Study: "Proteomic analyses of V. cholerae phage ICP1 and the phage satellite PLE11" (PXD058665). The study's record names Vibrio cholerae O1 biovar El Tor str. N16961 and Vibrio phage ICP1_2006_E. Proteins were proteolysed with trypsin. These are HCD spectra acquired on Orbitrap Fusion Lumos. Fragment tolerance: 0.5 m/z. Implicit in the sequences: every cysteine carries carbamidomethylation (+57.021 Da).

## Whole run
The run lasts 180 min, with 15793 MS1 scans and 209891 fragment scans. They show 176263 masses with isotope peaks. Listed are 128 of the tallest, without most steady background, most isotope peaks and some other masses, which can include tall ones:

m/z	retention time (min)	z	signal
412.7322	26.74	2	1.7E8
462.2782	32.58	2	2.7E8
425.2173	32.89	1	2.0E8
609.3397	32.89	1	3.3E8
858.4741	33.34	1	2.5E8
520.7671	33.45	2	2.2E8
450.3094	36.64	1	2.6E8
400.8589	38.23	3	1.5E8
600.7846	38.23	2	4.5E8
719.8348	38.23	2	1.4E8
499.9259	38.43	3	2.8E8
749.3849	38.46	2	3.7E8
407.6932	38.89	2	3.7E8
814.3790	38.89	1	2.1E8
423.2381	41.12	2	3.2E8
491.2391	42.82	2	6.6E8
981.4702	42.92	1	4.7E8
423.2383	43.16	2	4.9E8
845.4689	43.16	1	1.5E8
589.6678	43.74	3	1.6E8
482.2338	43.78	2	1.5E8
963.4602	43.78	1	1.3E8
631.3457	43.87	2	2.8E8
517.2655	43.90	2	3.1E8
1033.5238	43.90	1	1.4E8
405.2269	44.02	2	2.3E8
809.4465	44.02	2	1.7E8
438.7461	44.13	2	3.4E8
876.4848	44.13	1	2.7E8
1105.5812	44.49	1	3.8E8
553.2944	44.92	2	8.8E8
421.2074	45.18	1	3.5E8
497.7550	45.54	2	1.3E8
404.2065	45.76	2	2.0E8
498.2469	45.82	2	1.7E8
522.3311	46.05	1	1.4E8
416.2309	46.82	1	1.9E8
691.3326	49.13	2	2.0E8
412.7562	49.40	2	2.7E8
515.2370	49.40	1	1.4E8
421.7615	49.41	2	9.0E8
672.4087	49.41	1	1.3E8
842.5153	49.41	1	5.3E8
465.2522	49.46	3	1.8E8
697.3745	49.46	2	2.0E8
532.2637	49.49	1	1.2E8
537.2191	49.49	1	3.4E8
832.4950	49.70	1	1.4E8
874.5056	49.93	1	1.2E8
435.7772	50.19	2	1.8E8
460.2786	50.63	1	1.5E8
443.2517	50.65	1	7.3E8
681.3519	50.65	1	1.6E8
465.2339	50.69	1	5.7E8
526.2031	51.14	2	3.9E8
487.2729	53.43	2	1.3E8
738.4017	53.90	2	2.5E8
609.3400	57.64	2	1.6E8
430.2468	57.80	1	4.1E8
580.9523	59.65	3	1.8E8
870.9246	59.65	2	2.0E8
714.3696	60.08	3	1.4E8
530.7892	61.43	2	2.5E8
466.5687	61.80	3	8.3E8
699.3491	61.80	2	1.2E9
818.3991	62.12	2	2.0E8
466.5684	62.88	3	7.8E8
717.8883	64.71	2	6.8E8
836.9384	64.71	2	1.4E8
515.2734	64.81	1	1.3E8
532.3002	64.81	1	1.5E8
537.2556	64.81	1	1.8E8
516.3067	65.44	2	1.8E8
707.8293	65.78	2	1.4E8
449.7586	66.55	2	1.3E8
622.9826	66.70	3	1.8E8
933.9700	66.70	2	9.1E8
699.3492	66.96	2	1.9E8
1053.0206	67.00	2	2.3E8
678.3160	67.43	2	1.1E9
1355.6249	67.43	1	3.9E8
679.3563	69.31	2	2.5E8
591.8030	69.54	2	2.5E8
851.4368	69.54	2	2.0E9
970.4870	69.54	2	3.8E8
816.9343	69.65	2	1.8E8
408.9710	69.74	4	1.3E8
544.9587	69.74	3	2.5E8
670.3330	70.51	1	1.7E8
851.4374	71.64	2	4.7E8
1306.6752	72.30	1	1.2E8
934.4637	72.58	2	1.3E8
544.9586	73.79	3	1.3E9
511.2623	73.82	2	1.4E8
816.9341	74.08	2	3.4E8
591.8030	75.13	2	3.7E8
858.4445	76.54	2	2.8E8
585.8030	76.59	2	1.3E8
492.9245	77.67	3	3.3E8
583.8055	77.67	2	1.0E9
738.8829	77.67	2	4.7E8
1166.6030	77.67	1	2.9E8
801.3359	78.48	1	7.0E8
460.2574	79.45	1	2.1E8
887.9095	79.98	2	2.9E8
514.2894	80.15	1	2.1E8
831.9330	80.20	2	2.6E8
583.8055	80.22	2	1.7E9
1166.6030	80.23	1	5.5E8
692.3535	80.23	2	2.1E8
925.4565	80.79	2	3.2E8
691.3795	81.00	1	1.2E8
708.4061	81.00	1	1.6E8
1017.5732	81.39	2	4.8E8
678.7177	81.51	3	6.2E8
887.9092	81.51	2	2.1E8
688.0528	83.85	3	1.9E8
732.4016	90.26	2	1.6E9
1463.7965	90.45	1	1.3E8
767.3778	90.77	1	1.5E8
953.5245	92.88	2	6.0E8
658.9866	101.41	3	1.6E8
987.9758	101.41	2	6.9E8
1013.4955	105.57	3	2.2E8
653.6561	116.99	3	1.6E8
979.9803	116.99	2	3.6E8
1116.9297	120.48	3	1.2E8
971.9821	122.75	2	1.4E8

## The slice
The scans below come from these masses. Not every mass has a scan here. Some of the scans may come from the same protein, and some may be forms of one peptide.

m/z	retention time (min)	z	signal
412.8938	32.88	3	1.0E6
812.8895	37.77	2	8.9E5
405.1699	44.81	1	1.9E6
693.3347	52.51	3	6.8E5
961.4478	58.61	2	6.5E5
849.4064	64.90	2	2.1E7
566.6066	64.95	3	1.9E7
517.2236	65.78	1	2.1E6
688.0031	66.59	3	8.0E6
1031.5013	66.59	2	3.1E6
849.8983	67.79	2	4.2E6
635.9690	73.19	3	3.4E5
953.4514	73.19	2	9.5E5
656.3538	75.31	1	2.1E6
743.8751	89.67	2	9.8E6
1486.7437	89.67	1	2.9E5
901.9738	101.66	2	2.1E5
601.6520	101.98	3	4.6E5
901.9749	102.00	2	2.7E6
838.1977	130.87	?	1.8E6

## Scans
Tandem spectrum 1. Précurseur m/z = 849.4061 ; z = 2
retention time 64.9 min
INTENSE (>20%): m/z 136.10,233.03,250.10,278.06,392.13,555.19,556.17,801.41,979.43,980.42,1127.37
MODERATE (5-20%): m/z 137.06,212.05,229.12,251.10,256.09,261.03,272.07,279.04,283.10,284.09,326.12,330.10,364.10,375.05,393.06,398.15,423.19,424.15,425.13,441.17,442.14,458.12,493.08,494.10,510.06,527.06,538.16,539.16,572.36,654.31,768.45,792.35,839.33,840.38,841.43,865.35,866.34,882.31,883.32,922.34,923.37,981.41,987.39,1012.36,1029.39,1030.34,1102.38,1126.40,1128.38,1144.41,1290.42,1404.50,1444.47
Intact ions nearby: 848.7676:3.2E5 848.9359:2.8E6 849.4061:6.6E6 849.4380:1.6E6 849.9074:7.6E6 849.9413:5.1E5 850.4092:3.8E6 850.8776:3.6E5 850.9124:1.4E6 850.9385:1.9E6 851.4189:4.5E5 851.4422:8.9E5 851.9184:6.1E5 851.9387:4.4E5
Labelled peaks:
m/z 250.10: a2
m/z 261.03: b2-NH3
m/z 272.07: y2
m/z 278.06: b2
m/z 364.10: a3
m/z 375.05: b3-NH3
m/z 392.13: b3
m/z 441.17: y3-NH3
m/z 458.12: y3
m/z 527.06: a4
m/z 538.16: b4-NH3
m/z 555.19: b4 or y4
m/z 840.38: parent-H2O²⁺
m/z 865.35: y7-NH3
m/z 866.34: y7-NH3 isotope
m/z 882.31: y7
m/z 922.34: y8-NH3
m/z 979.43: y9-NH3
m/z 987.39: b9
m/z 1126.40: b10-NH3
Possible peptides: {"YNNYFGGGNRPWRP": "99%"}
From: Uncharacterized protein ORF107 (ORF107, F1D1C9, Vibrio phage ICP1)

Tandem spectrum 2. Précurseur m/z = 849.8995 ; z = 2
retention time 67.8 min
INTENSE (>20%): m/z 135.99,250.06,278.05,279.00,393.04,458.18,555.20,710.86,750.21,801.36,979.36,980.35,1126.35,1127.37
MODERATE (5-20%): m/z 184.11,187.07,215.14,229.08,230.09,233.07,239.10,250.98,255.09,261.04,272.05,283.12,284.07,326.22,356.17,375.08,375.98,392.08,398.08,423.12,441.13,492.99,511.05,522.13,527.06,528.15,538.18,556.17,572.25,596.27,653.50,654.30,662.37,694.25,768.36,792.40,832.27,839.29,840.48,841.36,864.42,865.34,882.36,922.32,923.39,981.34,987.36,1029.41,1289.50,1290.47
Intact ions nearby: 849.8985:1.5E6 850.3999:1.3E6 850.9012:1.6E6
Labelled peaks:
m/z 255.09: y2-NH3
m/z 261.04: b2-H2O
m/z 272.05: y2
m/z 279.00: b2
m/z 375.08: b3-H2O
m/z 393.04: b3
m/z 441.13: y3-NH3
m/z 458.18: y3
m/z 528.15: a4
m/z 538.18: y4-NH3 or b4-H2O
m/z 555.20: y4
m/z 556.17: b4
m/z 572.25: y10²⁺
m/z 694.25: y5-NH3
m/z 710.86: y12²⁺
m/z 768.36: y13²⁺
m/z 792.40: b13²⁺
m/z 864.42: y7-H2O
m/z 882.36: y7
m/z 922.32: y8-NH3
m/z 979.36: y9-NH3
m/z 1126.35: b10-H2O
m/z 1289.50: y11-NH3
Possible peptides: {"YN[+0.9840]NYFGGGNRPWRP": "50%", "YNN[+0.9840]YFGGGNRPWRP": "40%"}
The doubt is over which residue is modified.
From: Uncharacterized protein ORF107 (ORF107, F1D1C9, Vibrio phage ICP1)

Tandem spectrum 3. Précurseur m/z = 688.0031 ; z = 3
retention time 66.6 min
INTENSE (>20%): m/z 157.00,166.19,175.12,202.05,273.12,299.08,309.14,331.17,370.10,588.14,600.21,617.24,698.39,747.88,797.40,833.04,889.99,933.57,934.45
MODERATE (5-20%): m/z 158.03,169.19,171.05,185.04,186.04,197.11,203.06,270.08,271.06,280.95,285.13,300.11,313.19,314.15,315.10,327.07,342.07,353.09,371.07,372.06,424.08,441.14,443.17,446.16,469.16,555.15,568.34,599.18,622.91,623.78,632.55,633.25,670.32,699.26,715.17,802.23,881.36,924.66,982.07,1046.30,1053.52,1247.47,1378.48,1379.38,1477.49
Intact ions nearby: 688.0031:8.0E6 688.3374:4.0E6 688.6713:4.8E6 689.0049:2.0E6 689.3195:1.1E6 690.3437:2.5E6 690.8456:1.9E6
Labelled peaks:
m/z 157.00: y1-H2O
m/z 166.19: y2²⁺
m/z 169.19: a2
m/z 175.12: y1
m/z 197.11: b2
m/z 309.14: y5²⁺
m/z 313.19: y2-H2O
m/z 314.15: y2-NH3
m/z 331.17: y2
m/z 370.10: a4
m/z 443.17: b9²⁺
m/z 446.16: y3
m/z 469.16: b5
m/z 568.34: b6
m/z 599.18: y5-H2O
m/z 600.21: y5-NH3
m/z 617.24: y5
m/z 632.55: y11²⁺
m/z 698.39: y12²⁺
m/z 747.88: y13²⁺
m/z 797.40: y14²⁺
m/z 802.23: y7-NH3
m/z 833.04: y15²⁺
m/z 889.99: y16²⁺
m/z 933.57: y17²⁺
m/z 982.07: y18²⁺
m/z 1046.30: y9-NH3
Possible peptides: {"VPSNAVVMSNLMSDGNDRR": "99%"}
From: Uncharacterized protein ORF76 (ORF76, F1D198, Vibrio phage ICP1)

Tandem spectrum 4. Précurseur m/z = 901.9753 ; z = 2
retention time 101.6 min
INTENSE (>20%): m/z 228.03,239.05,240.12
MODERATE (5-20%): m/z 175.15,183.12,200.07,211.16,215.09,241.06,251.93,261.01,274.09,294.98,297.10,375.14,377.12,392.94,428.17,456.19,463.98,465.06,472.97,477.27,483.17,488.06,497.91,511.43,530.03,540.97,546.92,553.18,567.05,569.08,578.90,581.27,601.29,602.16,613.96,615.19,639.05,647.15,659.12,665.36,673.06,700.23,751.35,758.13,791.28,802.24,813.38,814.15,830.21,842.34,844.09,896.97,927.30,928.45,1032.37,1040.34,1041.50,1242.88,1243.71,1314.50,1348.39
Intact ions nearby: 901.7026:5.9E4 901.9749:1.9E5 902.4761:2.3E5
Labelled peaks:
m/z 175.15: y1
m/z 200.07: a2
m/z 211.16: b2-NH3
m/z 228.03: b2
m/z 375.14: b3 or y3
m/z 472.97: b4-NH3
m/z 601.29: y5
m/z 700.23: y6
m/z 813.38: y7
m/z 927.30: y8
Possible peptides: {"LNFDASDLNIVPESIR": "99%"}
From: Uncharacterized protein ORF76 (ORF76, F1D198, Vibrio phage ICP1)

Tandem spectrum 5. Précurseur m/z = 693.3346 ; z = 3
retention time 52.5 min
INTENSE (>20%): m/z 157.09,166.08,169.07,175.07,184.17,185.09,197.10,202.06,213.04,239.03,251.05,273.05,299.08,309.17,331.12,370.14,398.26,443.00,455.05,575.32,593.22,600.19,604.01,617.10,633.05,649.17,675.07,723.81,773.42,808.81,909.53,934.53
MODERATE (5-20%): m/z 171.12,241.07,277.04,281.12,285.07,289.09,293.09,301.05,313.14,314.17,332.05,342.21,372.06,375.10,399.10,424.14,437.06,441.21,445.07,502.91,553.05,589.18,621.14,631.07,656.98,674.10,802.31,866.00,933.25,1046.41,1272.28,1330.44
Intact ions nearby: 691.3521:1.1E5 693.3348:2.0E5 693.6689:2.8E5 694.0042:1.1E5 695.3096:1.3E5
Compared with scan 3, the neutral mass is about 15.99 Da heavier. Shared peaks include scan 3's b2, y1, y2, y2²⁺, y5 and y5²⁺.
Labelled peaks:
m/z 157.09: y1-H2O
m/z 166.08: y2²⁺
m/z 169.07: a2
m/z 175.07: y1
m/z 197.10: b2
m/z 309.17: y5²⁺
m/z 313.14: y2-H2O
m/z 331.12: y2
m/z 398.26: b4
m/z 441.21: a5
m/z 589.18: y10²⁺
m/z 600.19: y5-NH3
m/z 617.10: y5
m/z 633.05: y11²⁺
m/z 674.10: b13²⁺
m/z 802.31: y7-NH3
m/z 1046.41: y9-NH3
Possible peptides: {"VPSNAVVM[+15.9949]SNLMSDGNDRR": "90%"}
From: Uncharacterized protein ORF76 (ORF76, F1D198, Vibrio phage ICP1)

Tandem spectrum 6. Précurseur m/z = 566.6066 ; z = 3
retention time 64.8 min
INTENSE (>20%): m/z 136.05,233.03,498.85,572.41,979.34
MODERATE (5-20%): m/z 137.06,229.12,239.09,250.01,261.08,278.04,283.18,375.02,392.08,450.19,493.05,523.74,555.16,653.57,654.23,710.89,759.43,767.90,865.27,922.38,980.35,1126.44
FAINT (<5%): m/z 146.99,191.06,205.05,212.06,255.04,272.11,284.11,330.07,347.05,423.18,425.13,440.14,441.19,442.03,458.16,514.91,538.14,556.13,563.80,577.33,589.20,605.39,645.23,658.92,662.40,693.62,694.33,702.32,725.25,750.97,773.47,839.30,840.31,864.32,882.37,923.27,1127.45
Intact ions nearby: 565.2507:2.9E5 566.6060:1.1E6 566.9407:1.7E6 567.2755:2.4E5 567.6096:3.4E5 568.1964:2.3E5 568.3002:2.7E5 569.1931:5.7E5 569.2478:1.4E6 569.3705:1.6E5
The same neutral mass as scan 1, at another charge and at about the same time. The peaks in common include that scan's b2, b3, y2, y3 and y7.
Labelled peaks:
m/z 136.05: imm Y
m/z 250.01: a2
m/z 255.04: y2-NH3
m/z 261.08: b2-NH3
m/z 272.11: y2
m/z 278.04: b2
m/z 392.08: b3
m/z 440.14: y3-H2O
m/z 441.19: y3-NH3
m/z 458.16: y3
m/z 498.85: y9²⁺
m/z 555.16: b4 or y4
m/z 572.41: y10²⁺ or b10²⁺
m/z 653.57: y11²⁺
m/z 694.33: y5-NH3
m/z 710.89: y12²⁺
m/z 767.90: y13²⁺
m/z 882.37: y7
m/z 922.38: y8-NH3
m/z 923.27: y8-NH3 isotope
m/z 979.34: y9-NH3
m/z 980.35: y9-NH3 isotope
m/z 1126.44: b10-NH3 or y10-NH3
Possible peptides: {"YNNYFGGGNRPWRP": "99%"}
From: Uncharacterized protein ORF107 (ORF107, F1D1C9, Vibrio phage ICP1)

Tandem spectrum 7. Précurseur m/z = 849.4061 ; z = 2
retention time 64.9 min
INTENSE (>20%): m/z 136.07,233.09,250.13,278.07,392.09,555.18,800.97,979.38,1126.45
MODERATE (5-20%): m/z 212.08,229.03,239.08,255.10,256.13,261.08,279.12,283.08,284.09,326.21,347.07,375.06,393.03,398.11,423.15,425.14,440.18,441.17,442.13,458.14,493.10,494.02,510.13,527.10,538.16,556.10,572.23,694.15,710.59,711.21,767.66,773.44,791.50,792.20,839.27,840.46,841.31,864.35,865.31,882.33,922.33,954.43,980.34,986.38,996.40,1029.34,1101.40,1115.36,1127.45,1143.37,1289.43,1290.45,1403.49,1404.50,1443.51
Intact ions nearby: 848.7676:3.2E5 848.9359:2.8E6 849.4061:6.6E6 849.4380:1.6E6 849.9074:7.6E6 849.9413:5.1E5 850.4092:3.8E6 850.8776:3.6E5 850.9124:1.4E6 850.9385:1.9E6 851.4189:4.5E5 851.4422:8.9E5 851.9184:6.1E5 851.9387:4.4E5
The same precursor as scan 1 and at about the same time. Recurring here: that scan's b2, b3, y3 and y7.
Labelled peaks:
m/z 250.13: a2
m/z 255.10: y2-NH3
m/z 261.08: b2-NH3
m/z 278.07: b2
m/z 375.06: b3-NH3
m/z 392.09: b3
m/z 393.03: b3 isotope
m/z 440.18: y3-H2O
m/z 441.17: y3-NH3
m/z 458.14: y3
m/z 527.10: a4
m/z 538.16: b4-NH3
m/z 555.18: b4 or y4
m/z 864.35: y7-H2O
m/z 865.31: y7-NH3
m/z 882.33: y7
m/z 922.33: y8-NH3
m/z 979.38: y9-NH3
m/z 980.34: y9-NH3 isotope
m/z 996.40: y9
m/z 1115.36: a10
m/z 1126.45: b10-NH3 or y10-NH3
m/z 1143.37: b10 or y10
Possible peptides: {"YNNYFGGGNRPWRP": "99%"}
From: Uncharacterized protein ORF107 (ORF107, F1D1C9, Vibrio phage ICP1)

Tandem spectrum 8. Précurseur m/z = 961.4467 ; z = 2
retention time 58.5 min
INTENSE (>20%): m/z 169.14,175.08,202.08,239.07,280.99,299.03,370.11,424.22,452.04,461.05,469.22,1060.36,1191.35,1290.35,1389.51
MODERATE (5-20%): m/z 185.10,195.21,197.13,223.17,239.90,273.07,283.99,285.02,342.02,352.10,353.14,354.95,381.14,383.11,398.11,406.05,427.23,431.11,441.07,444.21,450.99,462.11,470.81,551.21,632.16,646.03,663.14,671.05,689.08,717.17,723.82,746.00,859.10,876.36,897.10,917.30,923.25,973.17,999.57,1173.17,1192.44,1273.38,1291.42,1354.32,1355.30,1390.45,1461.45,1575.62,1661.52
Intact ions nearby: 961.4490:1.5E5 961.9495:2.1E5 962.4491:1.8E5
Relative to scan 5, this peptide measures about 156.10 Da lighter. Shared peaks include scan 5's b2, b4 and y1. Moved by the same mass: scan 5's y5 to 461.05 (y4 here).
Labelled peaks:
m/z 169.14: a2
m/z 175.08: y1
m/z 197.13: b2
m/z 273.07: y2-NH3
m/z 283.99: b3
m/z 370.11: a4
m/z 381.14: b4-NH3
m/z 398.11: b4
m/z 441.07: a5
m/z 444.21: y4-NH3
m/z 452.04: b5-NH3
m/z 461.05: y4
m/z 462.11: y4 isotope
m/z 469.22: b5
m/z 551.21: b6-NH3
m/z 663.14: y6
m/z 923.25: y8
m/z 999.57: b10
m/z 1354.32: y12
m/z 1355.30: y12 isotope
m/z 1461.45: b14
Possible peptides: {"VPSNAVVMSNLM[+15.9949]SDGNDR": "95%", "VPSNAVVM[+15.9949]SNLMSDGNDR": "5%"}
The doubt is over which residue is modified.
From: Uncharacterized protein ORF76 (ORF76, F1D198, Vibrio phage ICP1)

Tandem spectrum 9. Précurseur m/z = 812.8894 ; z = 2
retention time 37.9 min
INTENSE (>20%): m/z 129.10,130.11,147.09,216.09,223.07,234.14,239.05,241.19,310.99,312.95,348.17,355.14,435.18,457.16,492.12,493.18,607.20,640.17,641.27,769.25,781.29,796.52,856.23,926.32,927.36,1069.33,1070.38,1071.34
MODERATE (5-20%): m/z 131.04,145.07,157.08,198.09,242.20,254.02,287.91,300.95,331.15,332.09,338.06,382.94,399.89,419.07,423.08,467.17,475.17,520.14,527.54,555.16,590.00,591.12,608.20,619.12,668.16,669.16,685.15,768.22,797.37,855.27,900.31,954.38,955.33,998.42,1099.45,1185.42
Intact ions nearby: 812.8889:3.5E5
Labelled peaks: none
Possible peptides: not identified

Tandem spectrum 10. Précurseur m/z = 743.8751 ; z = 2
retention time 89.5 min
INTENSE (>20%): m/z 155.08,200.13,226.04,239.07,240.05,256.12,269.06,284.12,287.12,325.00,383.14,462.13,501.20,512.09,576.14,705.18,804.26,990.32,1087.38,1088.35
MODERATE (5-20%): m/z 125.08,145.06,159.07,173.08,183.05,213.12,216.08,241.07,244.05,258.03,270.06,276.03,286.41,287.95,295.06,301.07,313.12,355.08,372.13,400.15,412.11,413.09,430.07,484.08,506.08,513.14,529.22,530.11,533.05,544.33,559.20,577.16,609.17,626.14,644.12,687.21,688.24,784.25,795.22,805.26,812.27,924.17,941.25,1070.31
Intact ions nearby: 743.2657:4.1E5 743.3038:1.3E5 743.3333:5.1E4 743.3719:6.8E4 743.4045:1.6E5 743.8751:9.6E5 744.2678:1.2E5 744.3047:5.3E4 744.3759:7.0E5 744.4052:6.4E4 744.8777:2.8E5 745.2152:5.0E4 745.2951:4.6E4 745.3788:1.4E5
Labelled peaks:
m/z 145.06: a2
m/z 159.07: imm W
m/z 173.08: b2
m/z 258.03: y2-H2O
m/z 269.06: b3-H2O
m/z 276.03: y2
m/z 287.12: b3
m/z 372.13: a4
m/z 383.14: b4-NH3
m/z 400.15: b4
m/z 462.13: y3
m/z 544.33: y8²⁺
m/z 576.14: y4
m/z 577.16: y4 isotope
m/z 687.21: y5-H2O
m/z 705.18: y5
m/z 804.26: y6
m/z 805.26: y6 isotope
m/z 990.32: y7
m/z 1087.38: y8
m/z 1088.35: y8 isotope
Possible peptides: {"ATNLPWVENWEK": "99%"}
From: Uncharacterized protein ORF76 (ORF76, F1D198, Vibrio phage ICP1)

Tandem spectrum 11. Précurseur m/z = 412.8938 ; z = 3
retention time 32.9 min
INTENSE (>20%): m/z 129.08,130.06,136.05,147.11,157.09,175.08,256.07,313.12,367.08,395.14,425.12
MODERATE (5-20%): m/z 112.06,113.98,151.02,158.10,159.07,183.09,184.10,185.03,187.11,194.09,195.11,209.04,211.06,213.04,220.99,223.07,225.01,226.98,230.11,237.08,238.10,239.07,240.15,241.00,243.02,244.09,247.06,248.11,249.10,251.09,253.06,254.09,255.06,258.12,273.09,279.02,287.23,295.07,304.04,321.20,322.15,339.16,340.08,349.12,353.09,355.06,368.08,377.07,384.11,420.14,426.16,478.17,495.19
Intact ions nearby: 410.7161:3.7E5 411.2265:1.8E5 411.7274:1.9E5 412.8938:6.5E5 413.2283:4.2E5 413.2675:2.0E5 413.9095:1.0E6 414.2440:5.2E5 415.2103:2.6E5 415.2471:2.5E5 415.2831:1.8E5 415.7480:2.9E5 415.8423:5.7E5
Labelled peaks:
m/z 129.08: a1 or y1-H2O
m/z 136.05: imm Y
m/z 147.11: y1
m/z 184.10: b3²⁺
m/z 237.08: b2-NH3
m/z 248.11: y2
m/z 254.09: b2
m/z 313.12: b5²⁺
m/z 339.16: a3
m/z 349.12: b3-H2O
m/z 367.08: b3
m/z 368.08: b3 isotope
Possible peptides: {"RPIKESDYTK": "99%"}
From: Uncharacterized protein ORF76 (ORF76, F1D198, Vibrio phage ICP1)

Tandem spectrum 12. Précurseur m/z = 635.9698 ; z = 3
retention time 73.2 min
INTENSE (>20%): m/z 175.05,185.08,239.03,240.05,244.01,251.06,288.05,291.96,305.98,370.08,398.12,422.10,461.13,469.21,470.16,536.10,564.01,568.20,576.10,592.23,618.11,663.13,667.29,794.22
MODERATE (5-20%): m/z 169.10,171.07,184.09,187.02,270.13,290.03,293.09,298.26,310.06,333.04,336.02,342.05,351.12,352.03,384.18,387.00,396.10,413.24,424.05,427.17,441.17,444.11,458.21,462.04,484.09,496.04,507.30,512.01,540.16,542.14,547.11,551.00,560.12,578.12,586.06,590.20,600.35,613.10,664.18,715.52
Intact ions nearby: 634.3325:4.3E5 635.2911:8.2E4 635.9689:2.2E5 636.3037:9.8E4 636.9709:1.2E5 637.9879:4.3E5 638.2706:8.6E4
Relative to scan 8, the neutral mass is about 15.99 Da lighter. Recurring here: scan 8's b4, b5, y1, y4 and y6.
Labelled peaks:
m/z 169.10: a2
m/z 175.05: y1
m/z 290.03: y2
m/z 398.12: b4
m/z 441.17: a5
m/z 444.11: y4-NH3
m/z 461.13: y4
m/z 462.04: y4 isotope
m/z 469.21: b5
m/z 568.20: b6
m/z 576.10: y5
m/z 663.13: y6
m/z 664.18: y6 isotope
m/z 667.29: b7
m/z 794.22: y7
Possible peptides: {"VPSNAVVMSNLMSDGNDR": "99%"}
From: Uncharacterized protein ORF76 (ORF76, F1D198, Vibrio phage ICP1)

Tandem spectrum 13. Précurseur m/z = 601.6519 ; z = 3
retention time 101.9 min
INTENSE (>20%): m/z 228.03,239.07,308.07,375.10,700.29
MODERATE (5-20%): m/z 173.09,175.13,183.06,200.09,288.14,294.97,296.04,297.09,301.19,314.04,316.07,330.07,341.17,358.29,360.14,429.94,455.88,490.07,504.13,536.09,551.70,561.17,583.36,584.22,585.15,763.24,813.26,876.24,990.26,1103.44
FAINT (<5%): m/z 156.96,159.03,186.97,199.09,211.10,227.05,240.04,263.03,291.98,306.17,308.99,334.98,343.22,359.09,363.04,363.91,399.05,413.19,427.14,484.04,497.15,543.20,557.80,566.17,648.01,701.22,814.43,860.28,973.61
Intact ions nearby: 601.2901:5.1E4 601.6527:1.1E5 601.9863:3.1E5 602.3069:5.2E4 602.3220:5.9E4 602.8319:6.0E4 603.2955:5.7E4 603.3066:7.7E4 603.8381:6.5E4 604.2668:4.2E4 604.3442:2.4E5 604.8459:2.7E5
Same neutral mass as scan 4, at another charge and at about the same time. Shared peaks include that scan's b2, y1, y6 and y7.
Labelled peaks:
m/z 175.13: y1
m/z 200.09: a2
m/z 228.03: b2
m/z 288.14: y2
m/z 301.19: y5²⁺
m/z 375.10: y3 or b3
m/z 490.07: b4
m/z 504.13: y4
m/z 561.17: b5
m/z 584.22: y5-NH3
m/z 585.15: y5-NH3 isotope
m/z 700.29: y6
m/z 701.22: y6 isotope
m/z 763.24: b7
m/z 813.26: y7
m/z 814.43: y7 isotope
m/z 876.24: b8
m/z 990.26: b9
m/z 1103.44: b10
Possible peptides: {"LNFDASDLNIVPESIR": "99%"}
From: Uncharacterized protein ORF76 (ORF76, F1D198, Vibrio phage ICP1)

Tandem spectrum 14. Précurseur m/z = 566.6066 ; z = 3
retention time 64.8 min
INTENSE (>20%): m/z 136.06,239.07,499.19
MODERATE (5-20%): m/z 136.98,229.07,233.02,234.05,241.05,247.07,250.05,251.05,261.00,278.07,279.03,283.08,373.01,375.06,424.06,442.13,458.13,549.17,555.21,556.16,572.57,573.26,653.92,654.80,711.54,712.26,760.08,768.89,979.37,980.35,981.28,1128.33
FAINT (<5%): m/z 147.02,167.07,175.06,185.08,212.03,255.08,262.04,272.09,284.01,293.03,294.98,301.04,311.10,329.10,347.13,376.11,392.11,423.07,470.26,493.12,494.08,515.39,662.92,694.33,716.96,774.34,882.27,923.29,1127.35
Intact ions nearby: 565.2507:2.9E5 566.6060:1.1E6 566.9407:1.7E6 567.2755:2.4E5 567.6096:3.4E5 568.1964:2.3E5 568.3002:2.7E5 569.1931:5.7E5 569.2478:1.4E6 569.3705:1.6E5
The same precursor as scan 6 and at about the same time. Recurring here: that scan's b2, b3, y2, y3, y9²⁺ and y11²⁺.
Labelled peaks:
m/z 136.06: imm Y
m/z 250.05: a2
m/z 255.08: y2-NH3
m/z 261.00: b2-NH3
m/z 272.09: y2
m/z 278.07: b2
m/z 375.06: b3-NH3
m/z 392.11: b3
m/z 442.13: y7²⁺
m/z 458.13: y3
m/z 470.26: y8²⁺
m/z 499.19: y9²⁺
m/z 555.21: y4 or b4
m/z 572.57: y10²⁺ or b10²⁺
m/z 653.92: y11²⁺
m/z 694.33: y5-NH3
Possible peptides: {"YNNYFGGGNRPWRP": "99%"}
From: Uncharacterized protein ORF107 (ORF107, F1D1C9, Vibrio phage ICP1)

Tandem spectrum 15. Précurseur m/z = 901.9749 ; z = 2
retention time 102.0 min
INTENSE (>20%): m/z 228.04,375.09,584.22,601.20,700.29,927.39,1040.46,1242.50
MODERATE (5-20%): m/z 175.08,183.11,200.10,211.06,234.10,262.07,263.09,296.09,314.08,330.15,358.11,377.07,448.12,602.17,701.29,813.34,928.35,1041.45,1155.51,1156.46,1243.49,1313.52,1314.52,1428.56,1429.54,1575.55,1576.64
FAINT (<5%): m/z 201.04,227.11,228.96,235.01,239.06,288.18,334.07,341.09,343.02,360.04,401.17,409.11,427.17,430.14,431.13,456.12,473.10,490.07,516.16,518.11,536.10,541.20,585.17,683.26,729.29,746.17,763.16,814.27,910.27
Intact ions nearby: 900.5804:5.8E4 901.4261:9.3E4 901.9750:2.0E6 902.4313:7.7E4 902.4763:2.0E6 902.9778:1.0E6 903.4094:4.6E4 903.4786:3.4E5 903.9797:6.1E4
The same precursor as scan 4 and at about the same time. Shared peaks include that scan's b2, y1, y5, y6, y7 and y8.
Labelled peaks:
m/z 175.08: y1
m/z 200.10: a2
m/z 211.06: b2-NH3
m/z 228.04: b2
m/z 288.18: y2
m/z 375.09: b3 or y3
m/z 473.10: b4-NH3
m/z 490.07: b4
m/z 584.22: y5-NH3
m/z 585.17: y5-NH3 isotope
m/z 601.20: y5
m/z 602.17: y5 isotope
m/z 683.26: y6-NH3
m/z 700.29: y6
m/z 701.29: y6 isotope
m/z 746.17: b7-NH3
m/z 763.16: b7
m/z 813.34: y7
m/z 814.27: y7 isotope
m/z 927.39: y8
m/z 928.35: y8 isotope
m/z 1040.46: y9
m/z 1041.45: y9 isotope
m/z 1155.51: y10
m/z 1156.46: y10 isotope
m/z 1242.50: y11
m/z 1243.49: y11 isotope
m/z 1313.52: y12
m/z 1314.52: y12 isotope
m/z 1428.56: y13 or b13
m/z 1575.55: y14
m/z 1576.64: y14 isotope
Possible peptides: {"LNFDASDLNIVPESIR": "99%"}
From: Uncharacterized protein ORF76 (ORF76, F1D198, Vibrio phage ICP1)

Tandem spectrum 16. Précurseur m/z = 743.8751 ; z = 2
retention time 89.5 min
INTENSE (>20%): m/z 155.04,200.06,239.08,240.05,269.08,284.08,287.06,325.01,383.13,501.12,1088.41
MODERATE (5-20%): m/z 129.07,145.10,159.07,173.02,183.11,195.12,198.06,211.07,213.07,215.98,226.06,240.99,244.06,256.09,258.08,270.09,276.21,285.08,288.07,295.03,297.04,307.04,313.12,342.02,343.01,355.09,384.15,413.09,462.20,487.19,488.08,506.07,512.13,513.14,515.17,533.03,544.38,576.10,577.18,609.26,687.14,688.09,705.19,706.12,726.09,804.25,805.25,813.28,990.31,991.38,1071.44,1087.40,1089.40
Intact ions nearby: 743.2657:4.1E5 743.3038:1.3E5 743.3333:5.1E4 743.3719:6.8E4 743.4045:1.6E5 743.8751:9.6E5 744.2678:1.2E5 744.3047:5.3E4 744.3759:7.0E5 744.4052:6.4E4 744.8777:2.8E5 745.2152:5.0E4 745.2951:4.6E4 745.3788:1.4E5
Same precursor as scan 10 and at about the same time. Recurring here: scan 10's b3, y3, y4, y5, y6, y7, y8 and y8²⁺.
Labelled peaks:
m/z 129.07: y1-H2O
m/z 145.10: a2
m/z 155.04: b2-H2O
m/z 159.07: imm W
m/z 173.02: b2
m/z 258.08: y2-H2O
m/z 269.08: b3-H2O
m/z 287.06: b3
m/z 383.13: b4-NH3
m/z 462.20: y3
m/z 544.38: y8²⁺
m/z 576.10: y4
m/z 687.14: y5-H2O
m/z 688.09: y5-NH3
m/z 705.19: y5
m/z 804.25: y6
m/z 990.31: y7
m/z 1087.40: y8
Possible peptides: {"ATNLPWVENWEK": "99%"}
From: Uncharacterized protein ORF76 (ORF76, F1D198, Vibrio phage ICP1)

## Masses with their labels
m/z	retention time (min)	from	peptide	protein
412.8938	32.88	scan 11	RPIKESDYTK	ORF76
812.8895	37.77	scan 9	no label	-
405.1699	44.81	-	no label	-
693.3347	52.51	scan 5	VPSNAVVM[+15.9949]SNLMSDGNDRR	ORF76
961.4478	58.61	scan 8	VPSNAVVMSNLM[+15.9949]SDGNDR (site uncertain)	ORF76
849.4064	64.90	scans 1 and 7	YNNYFGGGNRPWRP	ORF107
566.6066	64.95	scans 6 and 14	YNNYFGGGNRPWRP	ORF107
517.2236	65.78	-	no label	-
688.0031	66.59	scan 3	VPSNAVVMSNLMSDGNDRR	ORF76
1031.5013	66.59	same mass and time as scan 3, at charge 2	VPSNAVVMSNLMSDGNDRR	ORF76
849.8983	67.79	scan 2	YN[+0.9840]NYFGGGNRPWRP (site uncertain)	ORF107
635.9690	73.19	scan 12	VPSNAVVMSNLMSDGNDR	ORF76
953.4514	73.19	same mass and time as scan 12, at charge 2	VPSNAVVMSNLMSDGNDR	ORF76
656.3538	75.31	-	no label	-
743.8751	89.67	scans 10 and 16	ATNLPWVENWEK	ORF76
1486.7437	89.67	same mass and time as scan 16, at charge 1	ATNLPWVENWEK	ORF76
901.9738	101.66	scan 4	LNFDASDLNIVPESIR	ORF76
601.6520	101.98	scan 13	LNFDASDLNIVPESIR	ORF76
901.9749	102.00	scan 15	LNFDASDLNIVPESIR	ORF76
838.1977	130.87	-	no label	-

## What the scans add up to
- Scans 3, 4, 5, 8, 10, 11, 12, 13, 15 and 16: 5 peptides of Uncharacterized protein ORF76 (ORF76, F1D198, Vibrio phage ICP1). These scans cover residues 2-13 and 27-71 of its 337 residues.